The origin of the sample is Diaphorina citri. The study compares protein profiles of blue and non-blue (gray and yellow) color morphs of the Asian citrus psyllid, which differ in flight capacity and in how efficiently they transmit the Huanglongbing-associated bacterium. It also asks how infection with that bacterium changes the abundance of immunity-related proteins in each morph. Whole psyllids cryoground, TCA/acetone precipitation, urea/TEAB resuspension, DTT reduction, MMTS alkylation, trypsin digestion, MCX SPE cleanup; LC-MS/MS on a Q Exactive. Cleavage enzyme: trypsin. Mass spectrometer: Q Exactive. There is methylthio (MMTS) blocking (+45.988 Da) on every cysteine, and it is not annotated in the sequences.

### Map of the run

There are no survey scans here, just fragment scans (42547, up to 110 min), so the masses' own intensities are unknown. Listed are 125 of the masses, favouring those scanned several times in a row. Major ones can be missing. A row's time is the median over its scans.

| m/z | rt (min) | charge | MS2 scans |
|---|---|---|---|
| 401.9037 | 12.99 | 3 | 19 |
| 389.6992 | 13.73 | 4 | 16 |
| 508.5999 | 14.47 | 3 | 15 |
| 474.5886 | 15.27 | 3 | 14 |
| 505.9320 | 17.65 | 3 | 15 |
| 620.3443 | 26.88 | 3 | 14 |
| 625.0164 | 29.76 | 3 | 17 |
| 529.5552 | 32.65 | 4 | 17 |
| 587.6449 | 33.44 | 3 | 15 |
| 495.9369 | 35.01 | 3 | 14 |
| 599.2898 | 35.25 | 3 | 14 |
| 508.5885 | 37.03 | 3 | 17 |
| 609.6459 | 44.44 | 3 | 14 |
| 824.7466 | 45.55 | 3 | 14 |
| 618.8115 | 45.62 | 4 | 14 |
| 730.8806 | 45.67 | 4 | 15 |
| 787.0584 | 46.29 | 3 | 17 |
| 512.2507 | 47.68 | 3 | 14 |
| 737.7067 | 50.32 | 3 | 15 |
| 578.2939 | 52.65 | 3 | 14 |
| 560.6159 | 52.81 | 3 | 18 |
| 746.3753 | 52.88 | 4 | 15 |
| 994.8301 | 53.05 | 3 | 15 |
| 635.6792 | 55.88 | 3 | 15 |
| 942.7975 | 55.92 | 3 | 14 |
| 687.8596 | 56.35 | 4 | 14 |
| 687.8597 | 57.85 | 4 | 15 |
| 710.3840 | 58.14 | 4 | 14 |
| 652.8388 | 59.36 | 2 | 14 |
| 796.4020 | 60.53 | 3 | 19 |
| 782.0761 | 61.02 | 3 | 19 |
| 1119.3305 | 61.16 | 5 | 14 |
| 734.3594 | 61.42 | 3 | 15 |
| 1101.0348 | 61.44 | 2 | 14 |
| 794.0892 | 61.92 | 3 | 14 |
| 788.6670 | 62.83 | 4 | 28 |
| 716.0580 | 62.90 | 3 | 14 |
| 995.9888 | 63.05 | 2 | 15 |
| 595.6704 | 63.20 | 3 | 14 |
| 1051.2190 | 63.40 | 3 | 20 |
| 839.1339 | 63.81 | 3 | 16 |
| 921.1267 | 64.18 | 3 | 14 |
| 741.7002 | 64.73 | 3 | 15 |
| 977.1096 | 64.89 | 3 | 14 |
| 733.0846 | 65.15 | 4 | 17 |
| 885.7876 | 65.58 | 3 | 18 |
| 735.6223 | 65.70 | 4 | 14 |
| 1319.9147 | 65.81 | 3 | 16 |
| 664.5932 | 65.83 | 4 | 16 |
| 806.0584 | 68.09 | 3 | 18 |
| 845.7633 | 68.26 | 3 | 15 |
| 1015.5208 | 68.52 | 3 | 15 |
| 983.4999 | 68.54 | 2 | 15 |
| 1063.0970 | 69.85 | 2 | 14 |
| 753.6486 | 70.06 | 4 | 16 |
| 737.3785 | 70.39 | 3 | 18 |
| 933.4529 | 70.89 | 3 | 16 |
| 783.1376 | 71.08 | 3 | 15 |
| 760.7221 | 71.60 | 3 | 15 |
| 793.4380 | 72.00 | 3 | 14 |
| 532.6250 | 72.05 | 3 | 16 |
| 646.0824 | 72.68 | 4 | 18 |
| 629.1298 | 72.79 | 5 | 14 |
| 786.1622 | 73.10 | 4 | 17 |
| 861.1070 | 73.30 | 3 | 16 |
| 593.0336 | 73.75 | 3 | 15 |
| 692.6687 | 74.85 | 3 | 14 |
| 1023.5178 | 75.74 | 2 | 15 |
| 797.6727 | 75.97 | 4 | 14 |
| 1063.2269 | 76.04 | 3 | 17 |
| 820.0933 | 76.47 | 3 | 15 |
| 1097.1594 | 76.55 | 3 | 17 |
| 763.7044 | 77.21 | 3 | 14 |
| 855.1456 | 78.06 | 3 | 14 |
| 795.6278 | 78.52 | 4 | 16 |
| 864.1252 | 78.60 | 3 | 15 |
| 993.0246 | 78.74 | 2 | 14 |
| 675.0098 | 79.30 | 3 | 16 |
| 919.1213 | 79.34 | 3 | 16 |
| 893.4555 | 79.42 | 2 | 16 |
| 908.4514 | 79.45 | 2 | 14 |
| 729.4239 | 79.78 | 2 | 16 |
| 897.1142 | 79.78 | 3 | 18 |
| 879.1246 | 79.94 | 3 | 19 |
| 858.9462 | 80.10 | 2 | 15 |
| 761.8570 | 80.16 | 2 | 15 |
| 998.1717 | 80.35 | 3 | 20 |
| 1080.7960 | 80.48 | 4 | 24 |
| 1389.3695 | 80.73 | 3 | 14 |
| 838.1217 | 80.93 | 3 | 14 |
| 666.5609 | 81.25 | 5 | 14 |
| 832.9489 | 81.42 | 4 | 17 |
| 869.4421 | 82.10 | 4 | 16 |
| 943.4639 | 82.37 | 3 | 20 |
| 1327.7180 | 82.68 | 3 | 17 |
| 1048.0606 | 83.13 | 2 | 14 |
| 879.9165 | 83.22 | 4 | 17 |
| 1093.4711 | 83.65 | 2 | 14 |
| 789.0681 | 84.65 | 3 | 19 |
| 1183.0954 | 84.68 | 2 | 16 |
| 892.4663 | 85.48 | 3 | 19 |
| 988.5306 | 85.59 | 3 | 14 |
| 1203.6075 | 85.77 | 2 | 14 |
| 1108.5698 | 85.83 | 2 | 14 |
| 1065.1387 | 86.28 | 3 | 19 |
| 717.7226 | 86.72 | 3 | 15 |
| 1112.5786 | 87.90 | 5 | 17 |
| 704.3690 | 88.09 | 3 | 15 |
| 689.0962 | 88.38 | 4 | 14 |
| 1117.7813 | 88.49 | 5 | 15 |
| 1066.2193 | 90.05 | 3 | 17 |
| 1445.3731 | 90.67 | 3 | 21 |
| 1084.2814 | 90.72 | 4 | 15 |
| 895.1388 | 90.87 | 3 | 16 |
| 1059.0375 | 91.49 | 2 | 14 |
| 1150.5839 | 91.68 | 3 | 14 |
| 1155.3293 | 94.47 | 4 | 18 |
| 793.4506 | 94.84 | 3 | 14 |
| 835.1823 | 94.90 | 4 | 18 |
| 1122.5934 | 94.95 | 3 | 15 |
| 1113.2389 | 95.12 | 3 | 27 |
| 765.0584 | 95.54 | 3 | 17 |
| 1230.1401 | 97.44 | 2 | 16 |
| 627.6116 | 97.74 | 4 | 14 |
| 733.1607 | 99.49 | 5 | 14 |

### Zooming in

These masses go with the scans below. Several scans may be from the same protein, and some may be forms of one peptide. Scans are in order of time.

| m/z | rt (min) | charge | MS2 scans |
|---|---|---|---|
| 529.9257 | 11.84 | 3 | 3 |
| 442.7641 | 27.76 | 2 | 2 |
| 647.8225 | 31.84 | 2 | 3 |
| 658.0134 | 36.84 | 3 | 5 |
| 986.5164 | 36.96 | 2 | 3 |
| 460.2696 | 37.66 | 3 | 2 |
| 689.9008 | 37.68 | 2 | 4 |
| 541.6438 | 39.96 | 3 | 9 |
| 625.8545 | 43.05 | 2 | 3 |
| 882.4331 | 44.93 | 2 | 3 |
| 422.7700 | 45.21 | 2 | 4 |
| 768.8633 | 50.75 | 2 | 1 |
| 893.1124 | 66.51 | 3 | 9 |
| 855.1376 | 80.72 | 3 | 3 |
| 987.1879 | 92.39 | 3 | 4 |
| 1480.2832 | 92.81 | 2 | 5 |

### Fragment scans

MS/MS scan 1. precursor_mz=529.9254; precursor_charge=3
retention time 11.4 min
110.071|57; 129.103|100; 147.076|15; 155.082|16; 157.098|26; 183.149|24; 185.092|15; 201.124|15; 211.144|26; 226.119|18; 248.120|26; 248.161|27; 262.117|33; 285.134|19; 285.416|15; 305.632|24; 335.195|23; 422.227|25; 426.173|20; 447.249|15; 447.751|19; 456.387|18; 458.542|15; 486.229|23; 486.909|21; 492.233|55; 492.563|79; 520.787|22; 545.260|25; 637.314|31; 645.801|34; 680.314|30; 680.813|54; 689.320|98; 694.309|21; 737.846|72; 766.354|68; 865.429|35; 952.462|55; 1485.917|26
Annotation: no ion series assigned
Ranking: not identified

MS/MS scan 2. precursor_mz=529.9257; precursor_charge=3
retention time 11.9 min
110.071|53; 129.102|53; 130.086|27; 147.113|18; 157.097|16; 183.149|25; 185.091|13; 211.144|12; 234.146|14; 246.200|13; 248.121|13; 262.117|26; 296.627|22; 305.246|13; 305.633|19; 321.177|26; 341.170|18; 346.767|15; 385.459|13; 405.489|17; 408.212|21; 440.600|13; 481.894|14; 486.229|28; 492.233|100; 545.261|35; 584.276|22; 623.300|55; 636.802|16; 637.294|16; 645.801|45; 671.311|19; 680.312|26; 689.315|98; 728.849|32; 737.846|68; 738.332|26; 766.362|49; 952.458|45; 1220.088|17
Annotation: 147.11 = y1 +K, 234.15 = y2 +S, 321.18 = y3 +S, 408.21 = y4 +S, 623.30 = y6 +SQ, 766.36 = y7 +E(+14.02), 952.46 = y9 +SV, 545.26 = y10(2+) +H, 645.80 = y13(2+) +SGG, 689.32 = y14(2+) +S, 737.85 = y15(2+) +P, 492.23 = y15(3+), 211.14 = b2 +LP, 129.10 = y1-H2O, 130.09 = y1-NH3, 636.80 = y13-H2O(2+), 637.29 = y13-NH3(2+), 680.31 = y14-H2O(2+), 183.15 = a2, 157.10 = int. PS-CO, 185.09 = int. PS, 110.07 = imm H
Ranking: {"LPSSGGHSVE(+14.02)SQSSSK": 0.90}

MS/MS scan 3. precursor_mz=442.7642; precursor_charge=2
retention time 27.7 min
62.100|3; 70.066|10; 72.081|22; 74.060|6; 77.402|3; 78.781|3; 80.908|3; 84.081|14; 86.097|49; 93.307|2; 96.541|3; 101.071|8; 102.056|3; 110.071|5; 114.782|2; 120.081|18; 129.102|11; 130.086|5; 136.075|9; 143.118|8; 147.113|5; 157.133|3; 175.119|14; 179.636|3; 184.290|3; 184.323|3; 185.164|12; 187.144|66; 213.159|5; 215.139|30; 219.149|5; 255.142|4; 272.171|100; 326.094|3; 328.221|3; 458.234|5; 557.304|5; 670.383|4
Annotation: 175.12 = y1 +R, 272.17 = y2 +P, 670.38 = y6, 215.14 = b2 +TL, 255.14 = y2-NH3, 74.06 = a1, 187.14 = a2, 70.07 = imm P, 86.10 = imm L/I
Ranking: {"TLGDLIPR": 0.90}

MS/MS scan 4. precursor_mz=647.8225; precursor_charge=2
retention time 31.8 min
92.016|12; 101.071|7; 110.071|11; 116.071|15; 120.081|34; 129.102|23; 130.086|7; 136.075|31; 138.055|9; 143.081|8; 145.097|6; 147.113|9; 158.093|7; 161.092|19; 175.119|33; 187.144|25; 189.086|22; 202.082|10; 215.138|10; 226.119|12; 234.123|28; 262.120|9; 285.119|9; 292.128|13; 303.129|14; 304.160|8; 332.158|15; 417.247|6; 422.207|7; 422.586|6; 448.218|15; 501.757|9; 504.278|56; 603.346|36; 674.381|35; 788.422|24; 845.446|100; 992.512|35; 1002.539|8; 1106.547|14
Annotation: 175.12 = y1 +R, 304.16 = y2 +E, 417.25 = y3 +L, 504.28 = y4 +S, 603.35 = y5 +V, 674.38 = y6 +A, 788.42 = y7 +N, 845.45 = y8 +G, 992.51 = y9 +F, 1106.55 = y10 +N, 189.09 = b2 +TS, 303.13 = b3 +N, 158.09 = y1-NH3, 285.12 = b3-H2O, 161.09 = a2, 202.08 = int. SN, 234.12 = int. NF-CO, 262.12 = int. NF, 120.08 = imm F
Ranking: {"TSNFGNAVSLER": 0.99}

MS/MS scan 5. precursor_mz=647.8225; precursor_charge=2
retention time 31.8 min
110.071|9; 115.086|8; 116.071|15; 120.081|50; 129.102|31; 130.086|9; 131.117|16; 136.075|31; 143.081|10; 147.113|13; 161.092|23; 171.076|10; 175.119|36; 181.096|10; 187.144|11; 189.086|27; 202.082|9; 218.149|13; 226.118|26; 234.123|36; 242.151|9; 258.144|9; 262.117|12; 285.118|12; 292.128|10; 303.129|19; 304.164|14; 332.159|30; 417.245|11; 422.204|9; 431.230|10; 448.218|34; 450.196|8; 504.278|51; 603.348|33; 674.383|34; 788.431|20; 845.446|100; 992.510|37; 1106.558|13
The same precursor as scan 4 and at about the same time. Shared peaks include that scan's y3, y4, y5, y6, y7, y8, y9 and y10.
Annotation: 175.12 = y1 +R, 304.16 = y2 +E, 417.25 = y3 +L, 504.28 = y4 +S, 603.35 = y5 +V, 674.38 = y6 +A, 788.43 = y7 +N, 845.45 = y8 +G, 992.51 = y9 +F, 1106.56 = y10 +N, 189.09 = b2 +TS, 303.13 = b3 +N, 450.20 = b4 +F, 171.08 = b2-H2O, 285.12 = b3-H2O, 161.09 = a2, 422.20 = a4, 202.08 = int. SN, 234.12 = int. NF-CO, 258.14 = int. AVS, 262.12 = int. NF, 120.08 = imm F
Ranking: {"TSNFGNAVSLER": 0.99}

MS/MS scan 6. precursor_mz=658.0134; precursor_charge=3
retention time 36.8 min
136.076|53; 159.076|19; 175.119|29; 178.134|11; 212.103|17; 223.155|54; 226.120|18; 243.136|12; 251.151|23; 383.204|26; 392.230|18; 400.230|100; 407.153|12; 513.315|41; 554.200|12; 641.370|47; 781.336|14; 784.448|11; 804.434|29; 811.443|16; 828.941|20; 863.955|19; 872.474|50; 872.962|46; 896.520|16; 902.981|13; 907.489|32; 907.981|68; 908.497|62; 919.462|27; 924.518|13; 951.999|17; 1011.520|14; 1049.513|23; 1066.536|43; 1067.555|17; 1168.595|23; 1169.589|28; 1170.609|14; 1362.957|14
Annotation: 175.12 = y1 +R, 400.23 = y3 +PQ, 513.32 = y4 +L, 641.37 = y5 +Q, 804.43 = y6 +Y, 919.46 = y7 +D, 907.49 = y15(2+), 159.08 = b2 +AS, 811.44 = b8, 924.52 = b9 +I, 1168.60 = b11 +ED, 383.20 = y3-NH3, 212.10 = b3-H2O, 226.12 = int. PQ, 243.14 = int. IE, 407.15 = int. DYQ, 136.08 = imm Y, 1169.59 = b11 13C
Ranking: {"ASASQRPIIEDYQLPQR": 0.99}

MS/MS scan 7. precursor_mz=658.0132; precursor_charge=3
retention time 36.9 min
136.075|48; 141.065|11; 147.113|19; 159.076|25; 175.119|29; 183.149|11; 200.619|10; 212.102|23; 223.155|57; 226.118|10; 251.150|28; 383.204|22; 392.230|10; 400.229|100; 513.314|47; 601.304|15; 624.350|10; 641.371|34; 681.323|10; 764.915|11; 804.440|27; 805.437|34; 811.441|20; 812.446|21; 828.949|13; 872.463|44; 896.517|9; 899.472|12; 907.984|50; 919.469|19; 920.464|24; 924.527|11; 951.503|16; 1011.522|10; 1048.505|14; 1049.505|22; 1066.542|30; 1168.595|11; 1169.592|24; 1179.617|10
Same precursor as scan 6 and at about the same time. Recurring here: that scan's b9, b11, y1, y3, y4, y5, y6 and y7.
Annotation: 175.12 = y1 +R, 400.23 = y3 +PQ, 200.62 = y3(2+), 513.31 = y4 +L, 641.37 = y5 +Q, 804.44 = y6 +Y, 919.47 = y7 +D, 1048.51 = y8 +E, 159.08 = b2 +AS, 601.30 = b6, 811.44 = b8 +PI, 924.53 = b9 +I, 1168.60 = b11 +ED, 383.20 = y3-NH3, 624.35 = y5-NH3, 141.07 = b2-H2O, 212.10 = b3-H2O, 226.12 = int. PQ, 136.08 = imm Y
Ranking: {"ASASQRPIIEDYQLPQR": 0.99}

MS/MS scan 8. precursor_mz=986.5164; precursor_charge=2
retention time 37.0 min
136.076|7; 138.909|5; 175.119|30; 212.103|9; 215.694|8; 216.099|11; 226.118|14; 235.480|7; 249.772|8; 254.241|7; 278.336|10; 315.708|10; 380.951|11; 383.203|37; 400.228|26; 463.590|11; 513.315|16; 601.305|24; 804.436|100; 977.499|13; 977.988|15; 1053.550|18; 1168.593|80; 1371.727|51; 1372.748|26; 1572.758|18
Same neutral mass as scan 6, in a different charge state and at about the same time. Shared peaks include scan 6's b11, y1, y3, y4 and y6.
Annotation: 175.12 = y1 +R, 400.23 = y3 +PQ, 513.32 = y4 +L, 804.44 = y6 +YQ, 1371.73 = y11, 601.31 = b6, 1168.59 = b11, 383.20 = y3-NH3, 212.10 = b3-H2O, 216.10 = int. SQ, 226.12 = int. PQ, 136.08 = imm Y
Ranking: {"ASASQRPIIEDYQLPQR": 0.90}

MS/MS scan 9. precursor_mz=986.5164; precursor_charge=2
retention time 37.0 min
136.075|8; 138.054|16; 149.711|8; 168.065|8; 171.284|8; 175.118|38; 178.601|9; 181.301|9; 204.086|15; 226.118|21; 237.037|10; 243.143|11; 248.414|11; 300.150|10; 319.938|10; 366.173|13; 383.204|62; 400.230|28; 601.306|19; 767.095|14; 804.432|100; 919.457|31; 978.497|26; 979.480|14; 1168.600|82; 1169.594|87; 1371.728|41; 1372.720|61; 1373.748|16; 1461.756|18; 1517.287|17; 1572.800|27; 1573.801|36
Same precursor as scan 8 and at about the same time. Recurring here: that scan's b6, b11, y1, y3, y6 and y11.
Annotation: 175.12 = y1 +R, 400.23 = y3 +PQ, 804.43 = y6 +YQL, 919.46 = y7 +D, 1371.73 = y11, 601.31 = b6, 1168.60 = b11, 1572.80 = b14 +YQL, 383.20 = y3-NH3, 226.12 = int. PQ, 136.08 = imm Y, 1169.59 = b11 13C, 1372.72 = y11 13C, 1573.80 = b14 13C
Ranking: {"ASASQRPIIEDYQLPQR": 0.90}

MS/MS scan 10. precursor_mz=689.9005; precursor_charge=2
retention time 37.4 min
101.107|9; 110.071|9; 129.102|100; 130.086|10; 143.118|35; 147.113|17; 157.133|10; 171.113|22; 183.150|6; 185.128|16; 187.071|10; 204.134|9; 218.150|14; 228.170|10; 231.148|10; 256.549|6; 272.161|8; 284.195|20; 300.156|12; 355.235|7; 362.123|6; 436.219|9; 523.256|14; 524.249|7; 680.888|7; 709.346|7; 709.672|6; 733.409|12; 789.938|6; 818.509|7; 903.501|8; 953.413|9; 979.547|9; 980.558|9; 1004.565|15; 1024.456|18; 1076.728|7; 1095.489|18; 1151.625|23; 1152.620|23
Annotation: 147.11 = y1 +K, 218.15 = y2 +A, 733.41 = y7, 1004.57 = y10 +TGI, 1151.63 = y11 +F, 228.17 = b2 +KV, 129.10 = y1-H2O, 130.09 = y1-NH3, 101.11 = a1, 680.89 = prec-H2O(2+), 272.16 = int. TGI, 1152.62 = y11 13C
Ranking: {"KVFTGIVSDTIAK": 0.99}

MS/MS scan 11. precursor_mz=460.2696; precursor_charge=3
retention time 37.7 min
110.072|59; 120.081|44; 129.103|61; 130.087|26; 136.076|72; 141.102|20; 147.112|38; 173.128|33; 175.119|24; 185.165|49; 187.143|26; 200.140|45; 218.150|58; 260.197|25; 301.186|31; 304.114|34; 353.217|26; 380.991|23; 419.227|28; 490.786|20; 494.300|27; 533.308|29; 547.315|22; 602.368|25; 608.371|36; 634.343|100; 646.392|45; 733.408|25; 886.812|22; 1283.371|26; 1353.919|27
The same neutral mass as scan 10, in a different charge state and at about the same time. The peaks in common include scan 10's y1, y2 and y7.
Annotation: 147.11 = y1 +K, 218.15 = y2 +A, 634.34 = y6, 733.41 = y7 +V, 533.31 = b5, 646.39 = b6 +I, 129.10 = y1-H2O, 130.09 = y1-NH3, 200.14 = y2-H2O, 304.11 = int. SDT, 419.23 = int. FTGI, 120.08 = imm F
Ranking: {"KVFTGIVSDTIAK": 0.99}

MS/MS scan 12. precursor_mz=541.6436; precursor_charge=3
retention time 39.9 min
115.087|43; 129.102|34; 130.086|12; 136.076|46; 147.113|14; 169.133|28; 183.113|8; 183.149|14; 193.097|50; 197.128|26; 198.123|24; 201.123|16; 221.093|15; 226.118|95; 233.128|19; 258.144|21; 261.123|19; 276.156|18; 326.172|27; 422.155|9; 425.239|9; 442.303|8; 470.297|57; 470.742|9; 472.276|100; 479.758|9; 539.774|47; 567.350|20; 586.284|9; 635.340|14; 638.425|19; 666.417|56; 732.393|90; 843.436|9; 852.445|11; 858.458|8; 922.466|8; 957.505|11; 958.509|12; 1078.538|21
Annotation: no ion series assigned
Ranking: unidentified

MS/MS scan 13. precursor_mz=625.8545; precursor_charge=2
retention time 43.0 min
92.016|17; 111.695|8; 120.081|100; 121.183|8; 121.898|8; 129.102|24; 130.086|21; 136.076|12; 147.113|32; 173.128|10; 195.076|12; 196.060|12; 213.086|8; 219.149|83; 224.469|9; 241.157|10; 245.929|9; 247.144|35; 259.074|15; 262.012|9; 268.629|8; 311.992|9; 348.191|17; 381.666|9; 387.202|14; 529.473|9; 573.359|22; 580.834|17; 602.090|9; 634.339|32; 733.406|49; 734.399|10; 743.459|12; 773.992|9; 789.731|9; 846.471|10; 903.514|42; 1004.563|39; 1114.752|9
Relative to scan 10, the neutral mass is about 128.09 Da lighter. Recurring here: scan 10's y1, y7 and y10.
Annotation: 147.11 = y1 +K, 634.34 = y6, 733.41 = y7 +V, 903.51 = y9 +GI, 1004.56 = y10 +T, 247.14 = b2 +VF, 348.19 = b3 +T, 129.10 = y1-H2O, 130.09 = y1-NH3, 387.20 = b4-H2O, 219.15 = a2, 120.08 = imm F
Ranking: {"VFTGIVSDTIAK": 0.90}

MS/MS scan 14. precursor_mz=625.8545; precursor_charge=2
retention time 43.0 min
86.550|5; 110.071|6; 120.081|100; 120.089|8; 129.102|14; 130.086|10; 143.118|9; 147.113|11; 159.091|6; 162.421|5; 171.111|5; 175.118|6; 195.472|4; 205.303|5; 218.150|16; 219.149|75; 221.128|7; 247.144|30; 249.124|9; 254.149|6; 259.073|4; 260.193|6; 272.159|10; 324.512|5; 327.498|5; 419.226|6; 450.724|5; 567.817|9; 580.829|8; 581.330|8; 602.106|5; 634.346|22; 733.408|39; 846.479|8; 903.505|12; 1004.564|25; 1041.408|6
The same precursor as scan 13 and at about the same time. Shared peaks include that scan's b2, y1, y6, y7, y9 and y10.
Annotation: 147.11 = y1 +K, 218.15 = y2 +A, 634.35 = y6, 733.41 = y7 +V, 903.51 = y9 +GI, 1004.56 = y10 +T, 247.14 = b2 +VF, 129.10 = y1-H2O, 130.09 = y1-NH3, 219.15 = a2, 143.12 = int. GI-CO, 171.11 = int. GI, 221.13 = int. FT-CO, 249.12 = int. FT, 254.15 = int. TGI-H2O, 272.16 = int. TGI, 419.23 = int. FTGI, 120.08 = imm F
Ranking: {"VFTGIVSDTIAK": 0.99}

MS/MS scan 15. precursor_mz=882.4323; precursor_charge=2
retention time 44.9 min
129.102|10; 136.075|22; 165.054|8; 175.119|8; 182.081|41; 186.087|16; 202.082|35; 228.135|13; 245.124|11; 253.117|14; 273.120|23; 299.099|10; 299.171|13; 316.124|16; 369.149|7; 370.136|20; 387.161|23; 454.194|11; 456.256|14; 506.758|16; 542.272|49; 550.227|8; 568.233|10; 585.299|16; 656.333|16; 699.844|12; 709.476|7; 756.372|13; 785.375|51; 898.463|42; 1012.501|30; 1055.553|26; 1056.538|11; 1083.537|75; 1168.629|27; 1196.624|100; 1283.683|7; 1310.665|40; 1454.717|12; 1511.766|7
Annotation: 182.08 = y1 +Y, 253.12 = y2 +A, 454.19 = y5 +SGG, 568.23 = y6 +N, 456.26 = b4, 585.30 = b5 +E, 656.33 = b6 +A, 785.38 = b7 +E, 898.46 = b8 +I, 1012.50 = b9 +N, 506.76 = b9(2+), 1083.54 = b10 +A, 542.27 = b10(2+), 1196.62 = b11 +I, 1310.67 = b12 +N, 1454.72 = b14 +SG, 756.37 = b15(2+) +G, 550.23 = y6-H2O, 1168.63 = a11, 186.09 = int. NA, 202.08 = int. NS, 228.14 = int. IN, 273.12 = int. SGGA, 299.17 = int. INA, 316.12 = int. NSGG, 136.08 = imm Y
Ranking: {"ARLDEAEINAINSGGAY": 0.99}

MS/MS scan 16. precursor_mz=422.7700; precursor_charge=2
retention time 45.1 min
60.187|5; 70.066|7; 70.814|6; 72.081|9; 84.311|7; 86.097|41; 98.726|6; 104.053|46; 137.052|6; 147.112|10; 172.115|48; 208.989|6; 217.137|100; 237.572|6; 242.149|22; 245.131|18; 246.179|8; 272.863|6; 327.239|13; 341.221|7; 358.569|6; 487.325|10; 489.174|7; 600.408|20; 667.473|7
Annotation: 147.11 = y1 +K, 246.18 = y2 +V, 487.33 = y5 +AGL, 600.41 = y6 +L, 245.13 = b2 +MI, 217.14 = a2, 242.15 = int. LAG, 72.08 = imm V, 86.10 = imm L/I, 104.05 = imm M
Ranking: {"MILAGLVK": 0.90}

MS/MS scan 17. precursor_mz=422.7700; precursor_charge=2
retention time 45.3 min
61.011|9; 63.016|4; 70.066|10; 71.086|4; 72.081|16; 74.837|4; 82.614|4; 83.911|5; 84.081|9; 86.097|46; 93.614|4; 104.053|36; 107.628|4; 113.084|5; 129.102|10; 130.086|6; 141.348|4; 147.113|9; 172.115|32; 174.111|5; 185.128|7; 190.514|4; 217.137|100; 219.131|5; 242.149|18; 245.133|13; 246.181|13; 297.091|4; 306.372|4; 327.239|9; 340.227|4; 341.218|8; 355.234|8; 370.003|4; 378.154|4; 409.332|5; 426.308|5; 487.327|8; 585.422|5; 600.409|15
The same precursor as scan 16 and at about the same time. The peaks in common include that scan's b2, y1, y2, y5 and y6.
Annotation: 147.11 = y1 +K, 246.18 = y2 +V, 487.33 = y5 +AGL, 600.41 = y6 +L, 245.13 = b2 +MI, 129.10 = y1-H2O, 130.09 = y1-NH3, 217.14 = a2, 185.13 = int. LA, 242.15 = int. LAG, 341.22 = int. AGLV, 355.23 = int. ILAG, 72.08 = imm V, 84.08 = imm K-NH3, 86.10 = imm L/I, 104.05 = imm M
Ranking: {"MILAGLVK": 0.90}

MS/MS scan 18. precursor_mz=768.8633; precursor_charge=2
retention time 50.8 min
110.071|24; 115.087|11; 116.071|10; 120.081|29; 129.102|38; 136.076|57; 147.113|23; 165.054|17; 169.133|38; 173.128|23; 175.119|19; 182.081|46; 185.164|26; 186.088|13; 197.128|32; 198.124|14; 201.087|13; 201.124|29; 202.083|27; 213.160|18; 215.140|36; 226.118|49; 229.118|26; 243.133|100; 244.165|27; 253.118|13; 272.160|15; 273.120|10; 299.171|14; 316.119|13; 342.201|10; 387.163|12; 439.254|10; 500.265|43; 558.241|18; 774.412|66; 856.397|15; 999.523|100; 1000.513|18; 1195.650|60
Relative to scan 15, the neutral mass is about 227.14 Da lighter. Recurring here: scan 15's y1 and y2. Moved by the same mass: scan 15's b4 to 229.12 (b2 here), b7 to 558.24 (b5 here), b10 to 856.40 (b8 here).
Annotation: 182.08 = y1 +Y, 253.12 = y2 +A, 229.12 = b2 +LD, 558.24 = b5 +EAE, 856.40 = b8 +INA, 201.12 = a2, 136.08 = imm Y
Ranking: {"LDEAEINAINSGGAY": 0.90}

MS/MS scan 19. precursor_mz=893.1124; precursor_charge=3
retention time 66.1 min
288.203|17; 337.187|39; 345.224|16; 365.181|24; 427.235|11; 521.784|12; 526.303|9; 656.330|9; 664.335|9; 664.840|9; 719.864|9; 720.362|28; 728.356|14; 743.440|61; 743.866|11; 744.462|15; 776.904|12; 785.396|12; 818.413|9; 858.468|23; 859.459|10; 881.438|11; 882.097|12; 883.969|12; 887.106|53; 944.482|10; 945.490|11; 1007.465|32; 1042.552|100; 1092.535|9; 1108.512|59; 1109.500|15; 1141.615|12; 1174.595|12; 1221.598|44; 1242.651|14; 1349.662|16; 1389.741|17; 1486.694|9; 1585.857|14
Annotation: no ion series assigned
Ranking: unassigned

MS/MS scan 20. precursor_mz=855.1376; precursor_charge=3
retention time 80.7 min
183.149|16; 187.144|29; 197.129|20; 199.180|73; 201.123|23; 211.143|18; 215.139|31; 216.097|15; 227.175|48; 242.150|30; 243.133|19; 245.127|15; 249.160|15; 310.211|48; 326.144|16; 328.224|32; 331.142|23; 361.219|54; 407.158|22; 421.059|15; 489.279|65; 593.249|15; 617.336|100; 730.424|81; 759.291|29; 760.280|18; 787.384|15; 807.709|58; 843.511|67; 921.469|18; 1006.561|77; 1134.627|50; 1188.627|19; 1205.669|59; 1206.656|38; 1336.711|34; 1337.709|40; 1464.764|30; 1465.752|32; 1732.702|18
Annotation: 361.22 = y3 +SVR, 489.28 = y4 +Q, 617.34 = y5 +Q, 730.42 = y6 +L, 843.51 = y7 +L, 1006.56 = y8 +Y, 1134.63 = y9 +Q, 1205.67 = y10 +A, 1336.71 = y11 +M, 1464.76 = y12 +Q, 227.18 = b2 +II, 328.22 = b3 +T, 1188.63 = y10-NH3, 310.21 = b3-H2O, 199.18 = a2, 187.14 = int. IT-CO, 197.13 = int. IT-H2O, 215.14 = int. IT, 216.10 = int. SQ, 242.15 = int. QI, 331.14 = int. QMA, 1337.71 = y11 13C
Ranking: {"IITITGTASQIQMAQYLLQQSVR": 0.99}

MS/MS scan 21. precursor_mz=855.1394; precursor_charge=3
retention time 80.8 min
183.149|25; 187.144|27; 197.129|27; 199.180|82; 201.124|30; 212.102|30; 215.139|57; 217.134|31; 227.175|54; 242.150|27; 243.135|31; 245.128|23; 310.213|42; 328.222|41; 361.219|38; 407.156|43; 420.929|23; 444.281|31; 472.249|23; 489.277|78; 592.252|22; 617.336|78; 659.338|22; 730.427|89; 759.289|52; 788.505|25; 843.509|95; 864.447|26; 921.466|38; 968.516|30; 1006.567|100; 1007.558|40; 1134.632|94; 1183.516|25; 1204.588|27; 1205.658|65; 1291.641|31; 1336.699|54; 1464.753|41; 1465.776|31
Same precursor as scan 20 and at about the same time. The peaks in common include scan 20's y5, y6, y7, y8, y9, y10, y11 and y12.
Annotation: 361.22 = y3 +SVR, 489.28 = y4 +Q, 617.34 = y5 +Q, 730.43 = y6 +L, 843.51 = y7 +L, 1006.57 = y8 +Y, 1134.63 = y9 +Q, 1205.66 = y10 +A, 1336.70 = y11 +M, 1464.75 = y12 +Q, 227.18 = b2 +II, 328.22 = b3 +T, 472.25 = y4-NH3, 310.21 = b3-H2O, 199.18 = a2, 187.14 = int. IT-CO, 197.13 = int. IT-H2O, 215.14 = int. IT, 242.15 = int. QI
Ranking: {"IITITGTASQIQMAQYLLQQSVR": 0.99}

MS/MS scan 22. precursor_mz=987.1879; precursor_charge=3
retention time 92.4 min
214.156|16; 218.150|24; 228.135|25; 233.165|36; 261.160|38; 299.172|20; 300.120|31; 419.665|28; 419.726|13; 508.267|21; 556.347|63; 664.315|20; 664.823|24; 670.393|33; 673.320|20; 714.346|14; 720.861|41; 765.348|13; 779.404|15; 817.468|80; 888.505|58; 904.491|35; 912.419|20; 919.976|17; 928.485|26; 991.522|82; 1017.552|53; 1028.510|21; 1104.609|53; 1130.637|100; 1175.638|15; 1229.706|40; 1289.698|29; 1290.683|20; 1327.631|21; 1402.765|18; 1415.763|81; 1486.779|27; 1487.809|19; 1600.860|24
Annotation: 218.15 = y2 +AK, 556.35 = y6, 670.39 = y7 +N, 817.47 = y8 +F, 904.49 = y9 +S, 991.52 = y10 +S, 1104.61 = y11 +L, 1175.64 = y12 +A, 1289.70 = y13 +N, 1402.77 = y14 +L, 1028.51 = b10, 765.35 = b8-NH3, 912.42 = b9-NH3, 1327.63 = b13-H2O, 214.16 = a2, 299.17 = int. LNA
Ranking: {"QLSGPANNFVSETLVLNALSSFNPAGLAK": 0.90}
Another precursor seems to contribute: FIINAGEVLEAPVIWFR (2+, m/z 987.55): 261.16 = b2, 508.27 = y3, 888.51 = y7, 1017.55 = y8, 1130.64 = y9, 1229.71 = y10, 1415.76 = y12, 1600.86 = y14

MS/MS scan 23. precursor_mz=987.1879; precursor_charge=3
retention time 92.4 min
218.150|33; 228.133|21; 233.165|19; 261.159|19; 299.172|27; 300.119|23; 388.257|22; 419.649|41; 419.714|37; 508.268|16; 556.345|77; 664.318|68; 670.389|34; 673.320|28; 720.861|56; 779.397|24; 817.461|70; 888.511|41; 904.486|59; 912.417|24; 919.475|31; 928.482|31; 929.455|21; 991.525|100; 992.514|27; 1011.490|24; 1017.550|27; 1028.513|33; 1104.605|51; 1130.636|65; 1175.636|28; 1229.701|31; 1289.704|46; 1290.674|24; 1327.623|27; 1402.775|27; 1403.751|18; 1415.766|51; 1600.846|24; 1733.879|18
Same precursor as scan 22 and at about the same time. The peaks in common include that scan's y7, y8, y9, y10, y11, y12, y13 and y14.
Annotation: 218.15 = y2 +AK, 388.26 = y4 +GL, 556.35 = y6 +PA, 670.39 = y7 +N, 817.46 = y8 +F, 904.49 = y9 +S, 991.53 = y10 +S, 1104.61 = y11 +L, 1175.64 = y12 +A, 1289.70 = y13 +N, 1402.78 = y14 +L, 929.46 = b9, 1028.51 = b10 +V, 912.42 = b9-NH3, 1011.49 = b10-NH3, 1327.62 = b13-H2O, 228.13 = int. LN, 299.17 = int. LNA
Ranking: {"QLSGPANNFVSETLVLNALSSFNPAGLAK": 0.90}
Another precursor seems to contribute: FIINAGEVLEAPVIWFR (2+, m/z 987.55): 261.16 = b2, 508.27 = y3, 888.51 = y7, 1017.55 = y8, 1130.64 = y9, 1229.70 = y10, 1415.77 = y12, 1600.85 = y14

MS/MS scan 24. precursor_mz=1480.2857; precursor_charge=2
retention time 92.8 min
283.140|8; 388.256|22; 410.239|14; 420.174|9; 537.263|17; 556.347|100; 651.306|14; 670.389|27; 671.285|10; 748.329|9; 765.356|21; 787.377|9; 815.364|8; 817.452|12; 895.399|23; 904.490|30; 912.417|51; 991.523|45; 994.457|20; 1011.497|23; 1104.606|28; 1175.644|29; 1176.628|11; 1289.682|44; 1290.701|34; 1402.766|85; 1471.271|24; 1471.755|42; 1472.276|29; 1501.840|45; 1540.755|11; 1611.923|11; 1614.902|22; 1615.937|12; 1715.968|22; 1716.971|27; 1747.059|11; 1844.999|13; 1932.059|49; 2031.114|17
The same neutral mass as scan 22, in a different charge state and at about the same time. Shared peaks include scan 22's y7, y8, y9, y10, y11, y12, y13 and y14.
Annotation: 388.26 = y4, 556.35 = y6 +PA, 670.39 = y7 +N, 817.45 = y8 +F, 904.49 = y9 +S, 991.52 = y10 +S, 1104.61 = y11 +L, 1175.64 = y12 +A, 1289.68 = y13 +N, 1402.77 = y14 +L, 1501.84 = y15 +V, 1715.97 = y17 +TL, 1845.00 = y18 +E, 1932.06 = y19 +S, 2031.11 = y20 +V, 537.26 = b6-NH3, 651.31 = b7-NH3, 765.36 = b8-NH3, 912.42 = b9-NH3, 1011.50 = b10-NH3, 1540.76 = b15-NH3, 1471.27 = prec-H2O(2+), 1471.76 = prec-NH3(2+), 283.14 = int. PAN, 410.24 = int. PAGLA, 1716.97 = y17 13C
Ranking: {"QLSGPANNFVSETLVLNALSSFNPAGLAK": 0.99}

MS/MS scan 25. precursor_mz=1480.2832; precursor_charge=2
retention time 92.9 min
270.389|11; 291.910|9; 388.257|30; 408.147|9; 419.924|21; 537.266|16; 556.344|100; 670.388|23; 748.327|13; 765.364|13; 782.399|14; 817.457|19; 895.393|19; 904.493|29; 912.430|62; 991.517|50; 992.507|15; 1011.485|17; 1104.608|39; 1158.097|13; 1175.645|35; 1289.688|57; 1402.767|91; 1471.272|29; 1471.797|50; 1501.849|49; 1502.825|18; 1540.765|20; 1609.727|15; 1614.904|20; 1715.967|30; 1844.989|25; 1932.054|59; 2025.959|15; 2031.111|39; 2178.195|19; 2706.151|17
The same precursor as scan 24 and at about the same time. Shared peaks include scan 24's y12, y13, y14, y15, y17, y18, y19 and y20.
Annotation: 388.26 = y4, 556.34 = y6 +PA, 670.39 = y7 +N, 817.46 = y8 +F, 904.49 = y9 +S, 991.52 = y10 +S, 1104.61 = y11 +L, 1175.65 = y12 +A, 1289.69 = y13 +N, 1402.77 = y14 +L, 1501.85 = y15 +V, 1614.90 = y16 +L, 1715.97 = y17 +T, 1844.99 = y18 +E, 1932.05 = y19 +S, 2031.11 = y20 +V, 2178.20 = y21 +F, 537.27 = b6-NH3, 765.36 = b8-NH3, 912.43 = b9-NH3, 1011.49 = b10-NH3, 1540.77 = b15-NH3, 1471.27 = prec-H2O(2+)
Ranking: {"QLSGPANNFVSETLVLNALSSFNPAGLAK": 0.99}

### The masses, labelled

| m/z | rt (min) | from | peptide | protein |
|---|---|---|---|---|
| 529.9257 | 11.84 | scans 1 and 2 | LPSSGGHSVE(+14.02)SQSSSK | Uncharacterized protein LOC113468189 (A0A3Q0IWZ0) |
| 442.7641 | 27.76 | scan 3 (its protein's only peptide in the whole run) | TLGDLIPR | Cyclin-dependent kinase-like 1 (A0A3Q0J1S6) (rests on one peptide) |
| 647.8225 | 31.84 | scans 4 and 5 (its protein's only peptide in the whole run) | TSNFGNAVSLER | Large ribosomal subunit protein eL22 (A0A3Q0J8X7) (rests on one peptide) |
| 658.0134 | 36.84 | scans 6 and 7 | ASASQRPIIEDYQLPQR | Uncharacterized protein LOC113468189 (A0A3Q0IWZ0) |
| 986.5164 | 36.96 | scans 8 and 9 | ASASQRPIIEDYQLPQR | Uncharacterized protein LOC113468189 (A0A3Q0IWZ0) |
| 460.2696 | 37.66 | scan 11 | KVFTGIVSDTIAK | LOW QUALITY PROTEIN: apolipophorins-like (A0A3Q0IJI9) |
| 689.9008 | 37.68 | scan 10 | KVFTGIVSDTIAK | LOW QUALITY PROTEIN: apolipophorins-like (A0A3Q0IJI9) |
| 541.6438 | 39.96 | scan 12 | unknown | - |
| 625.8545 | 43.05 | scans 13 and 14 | VFTGIVSDTIAK | LOW QUALITY PROTEIN: apolipophorins-like (A0A3Q0IJI9) |
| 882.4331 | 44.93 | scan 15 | ARLDEAEINAINSGGAY | Uncharacterized protein LOC113468189 (A0A3Q0IWZ0) |
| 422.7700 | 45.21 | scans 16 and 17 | MILAGLVK | Keratin-associated protein 5-4-like (A0A3Q0J8M7) (or a close relative) |
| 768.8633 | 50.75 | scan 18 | LDEAEINAINSGGAY | Uncharacterized protein LOC113468189 (A0A3Q0IWZ0) |
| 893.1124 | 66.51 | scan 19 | unknown | - |
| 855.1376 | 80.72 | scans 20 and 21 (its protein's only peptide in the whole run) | IITITGTASQIQMAQYLLQQSVR | Heterogeneous nuclear ribonucleoprotein K-like (A0A3Q0IV07) (rests on one peptide) |
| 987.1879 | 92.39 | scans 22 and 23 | QLSGPANNFVSETLVLNALSSFNPAGLAK | Keratin-associated protein 5-4-like (A0A3Q0J8M7) (or a close relative) |
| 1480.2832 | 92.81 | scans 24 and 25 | QLSGPANNFVSETLVLNALSSFNPAGLAK | Keratin-associated protein 5-4-like (A0A3Q0J8M7) (or a close relative) |

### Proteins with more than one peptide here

- Scans 2, 6, 7, 8, 9, 15 and 18: 4 peptides of Uncharacterized protein LOC113468189 (LOC113468189, A0A3Q0IWZ0). These scans cover residues 27-59 and 63-79 of its 79 residues.
- Scans 10, 11, 13 and 14: 2 peptides of LOW QUALITY PROTEIN: apolipophorins-like (LOC103505251, A0A3Q0IJI9). These scans cover residues 3069-3081 of its 3116 residues.
- Scans 16, 17, 22, 23, 24 and 25: 2 peptides of Keratin-associated protein 5-4-like (LOC113470498, A0A3Q0J8M7). These scans cover residues 20-48 and 53-60 of its 120 residues.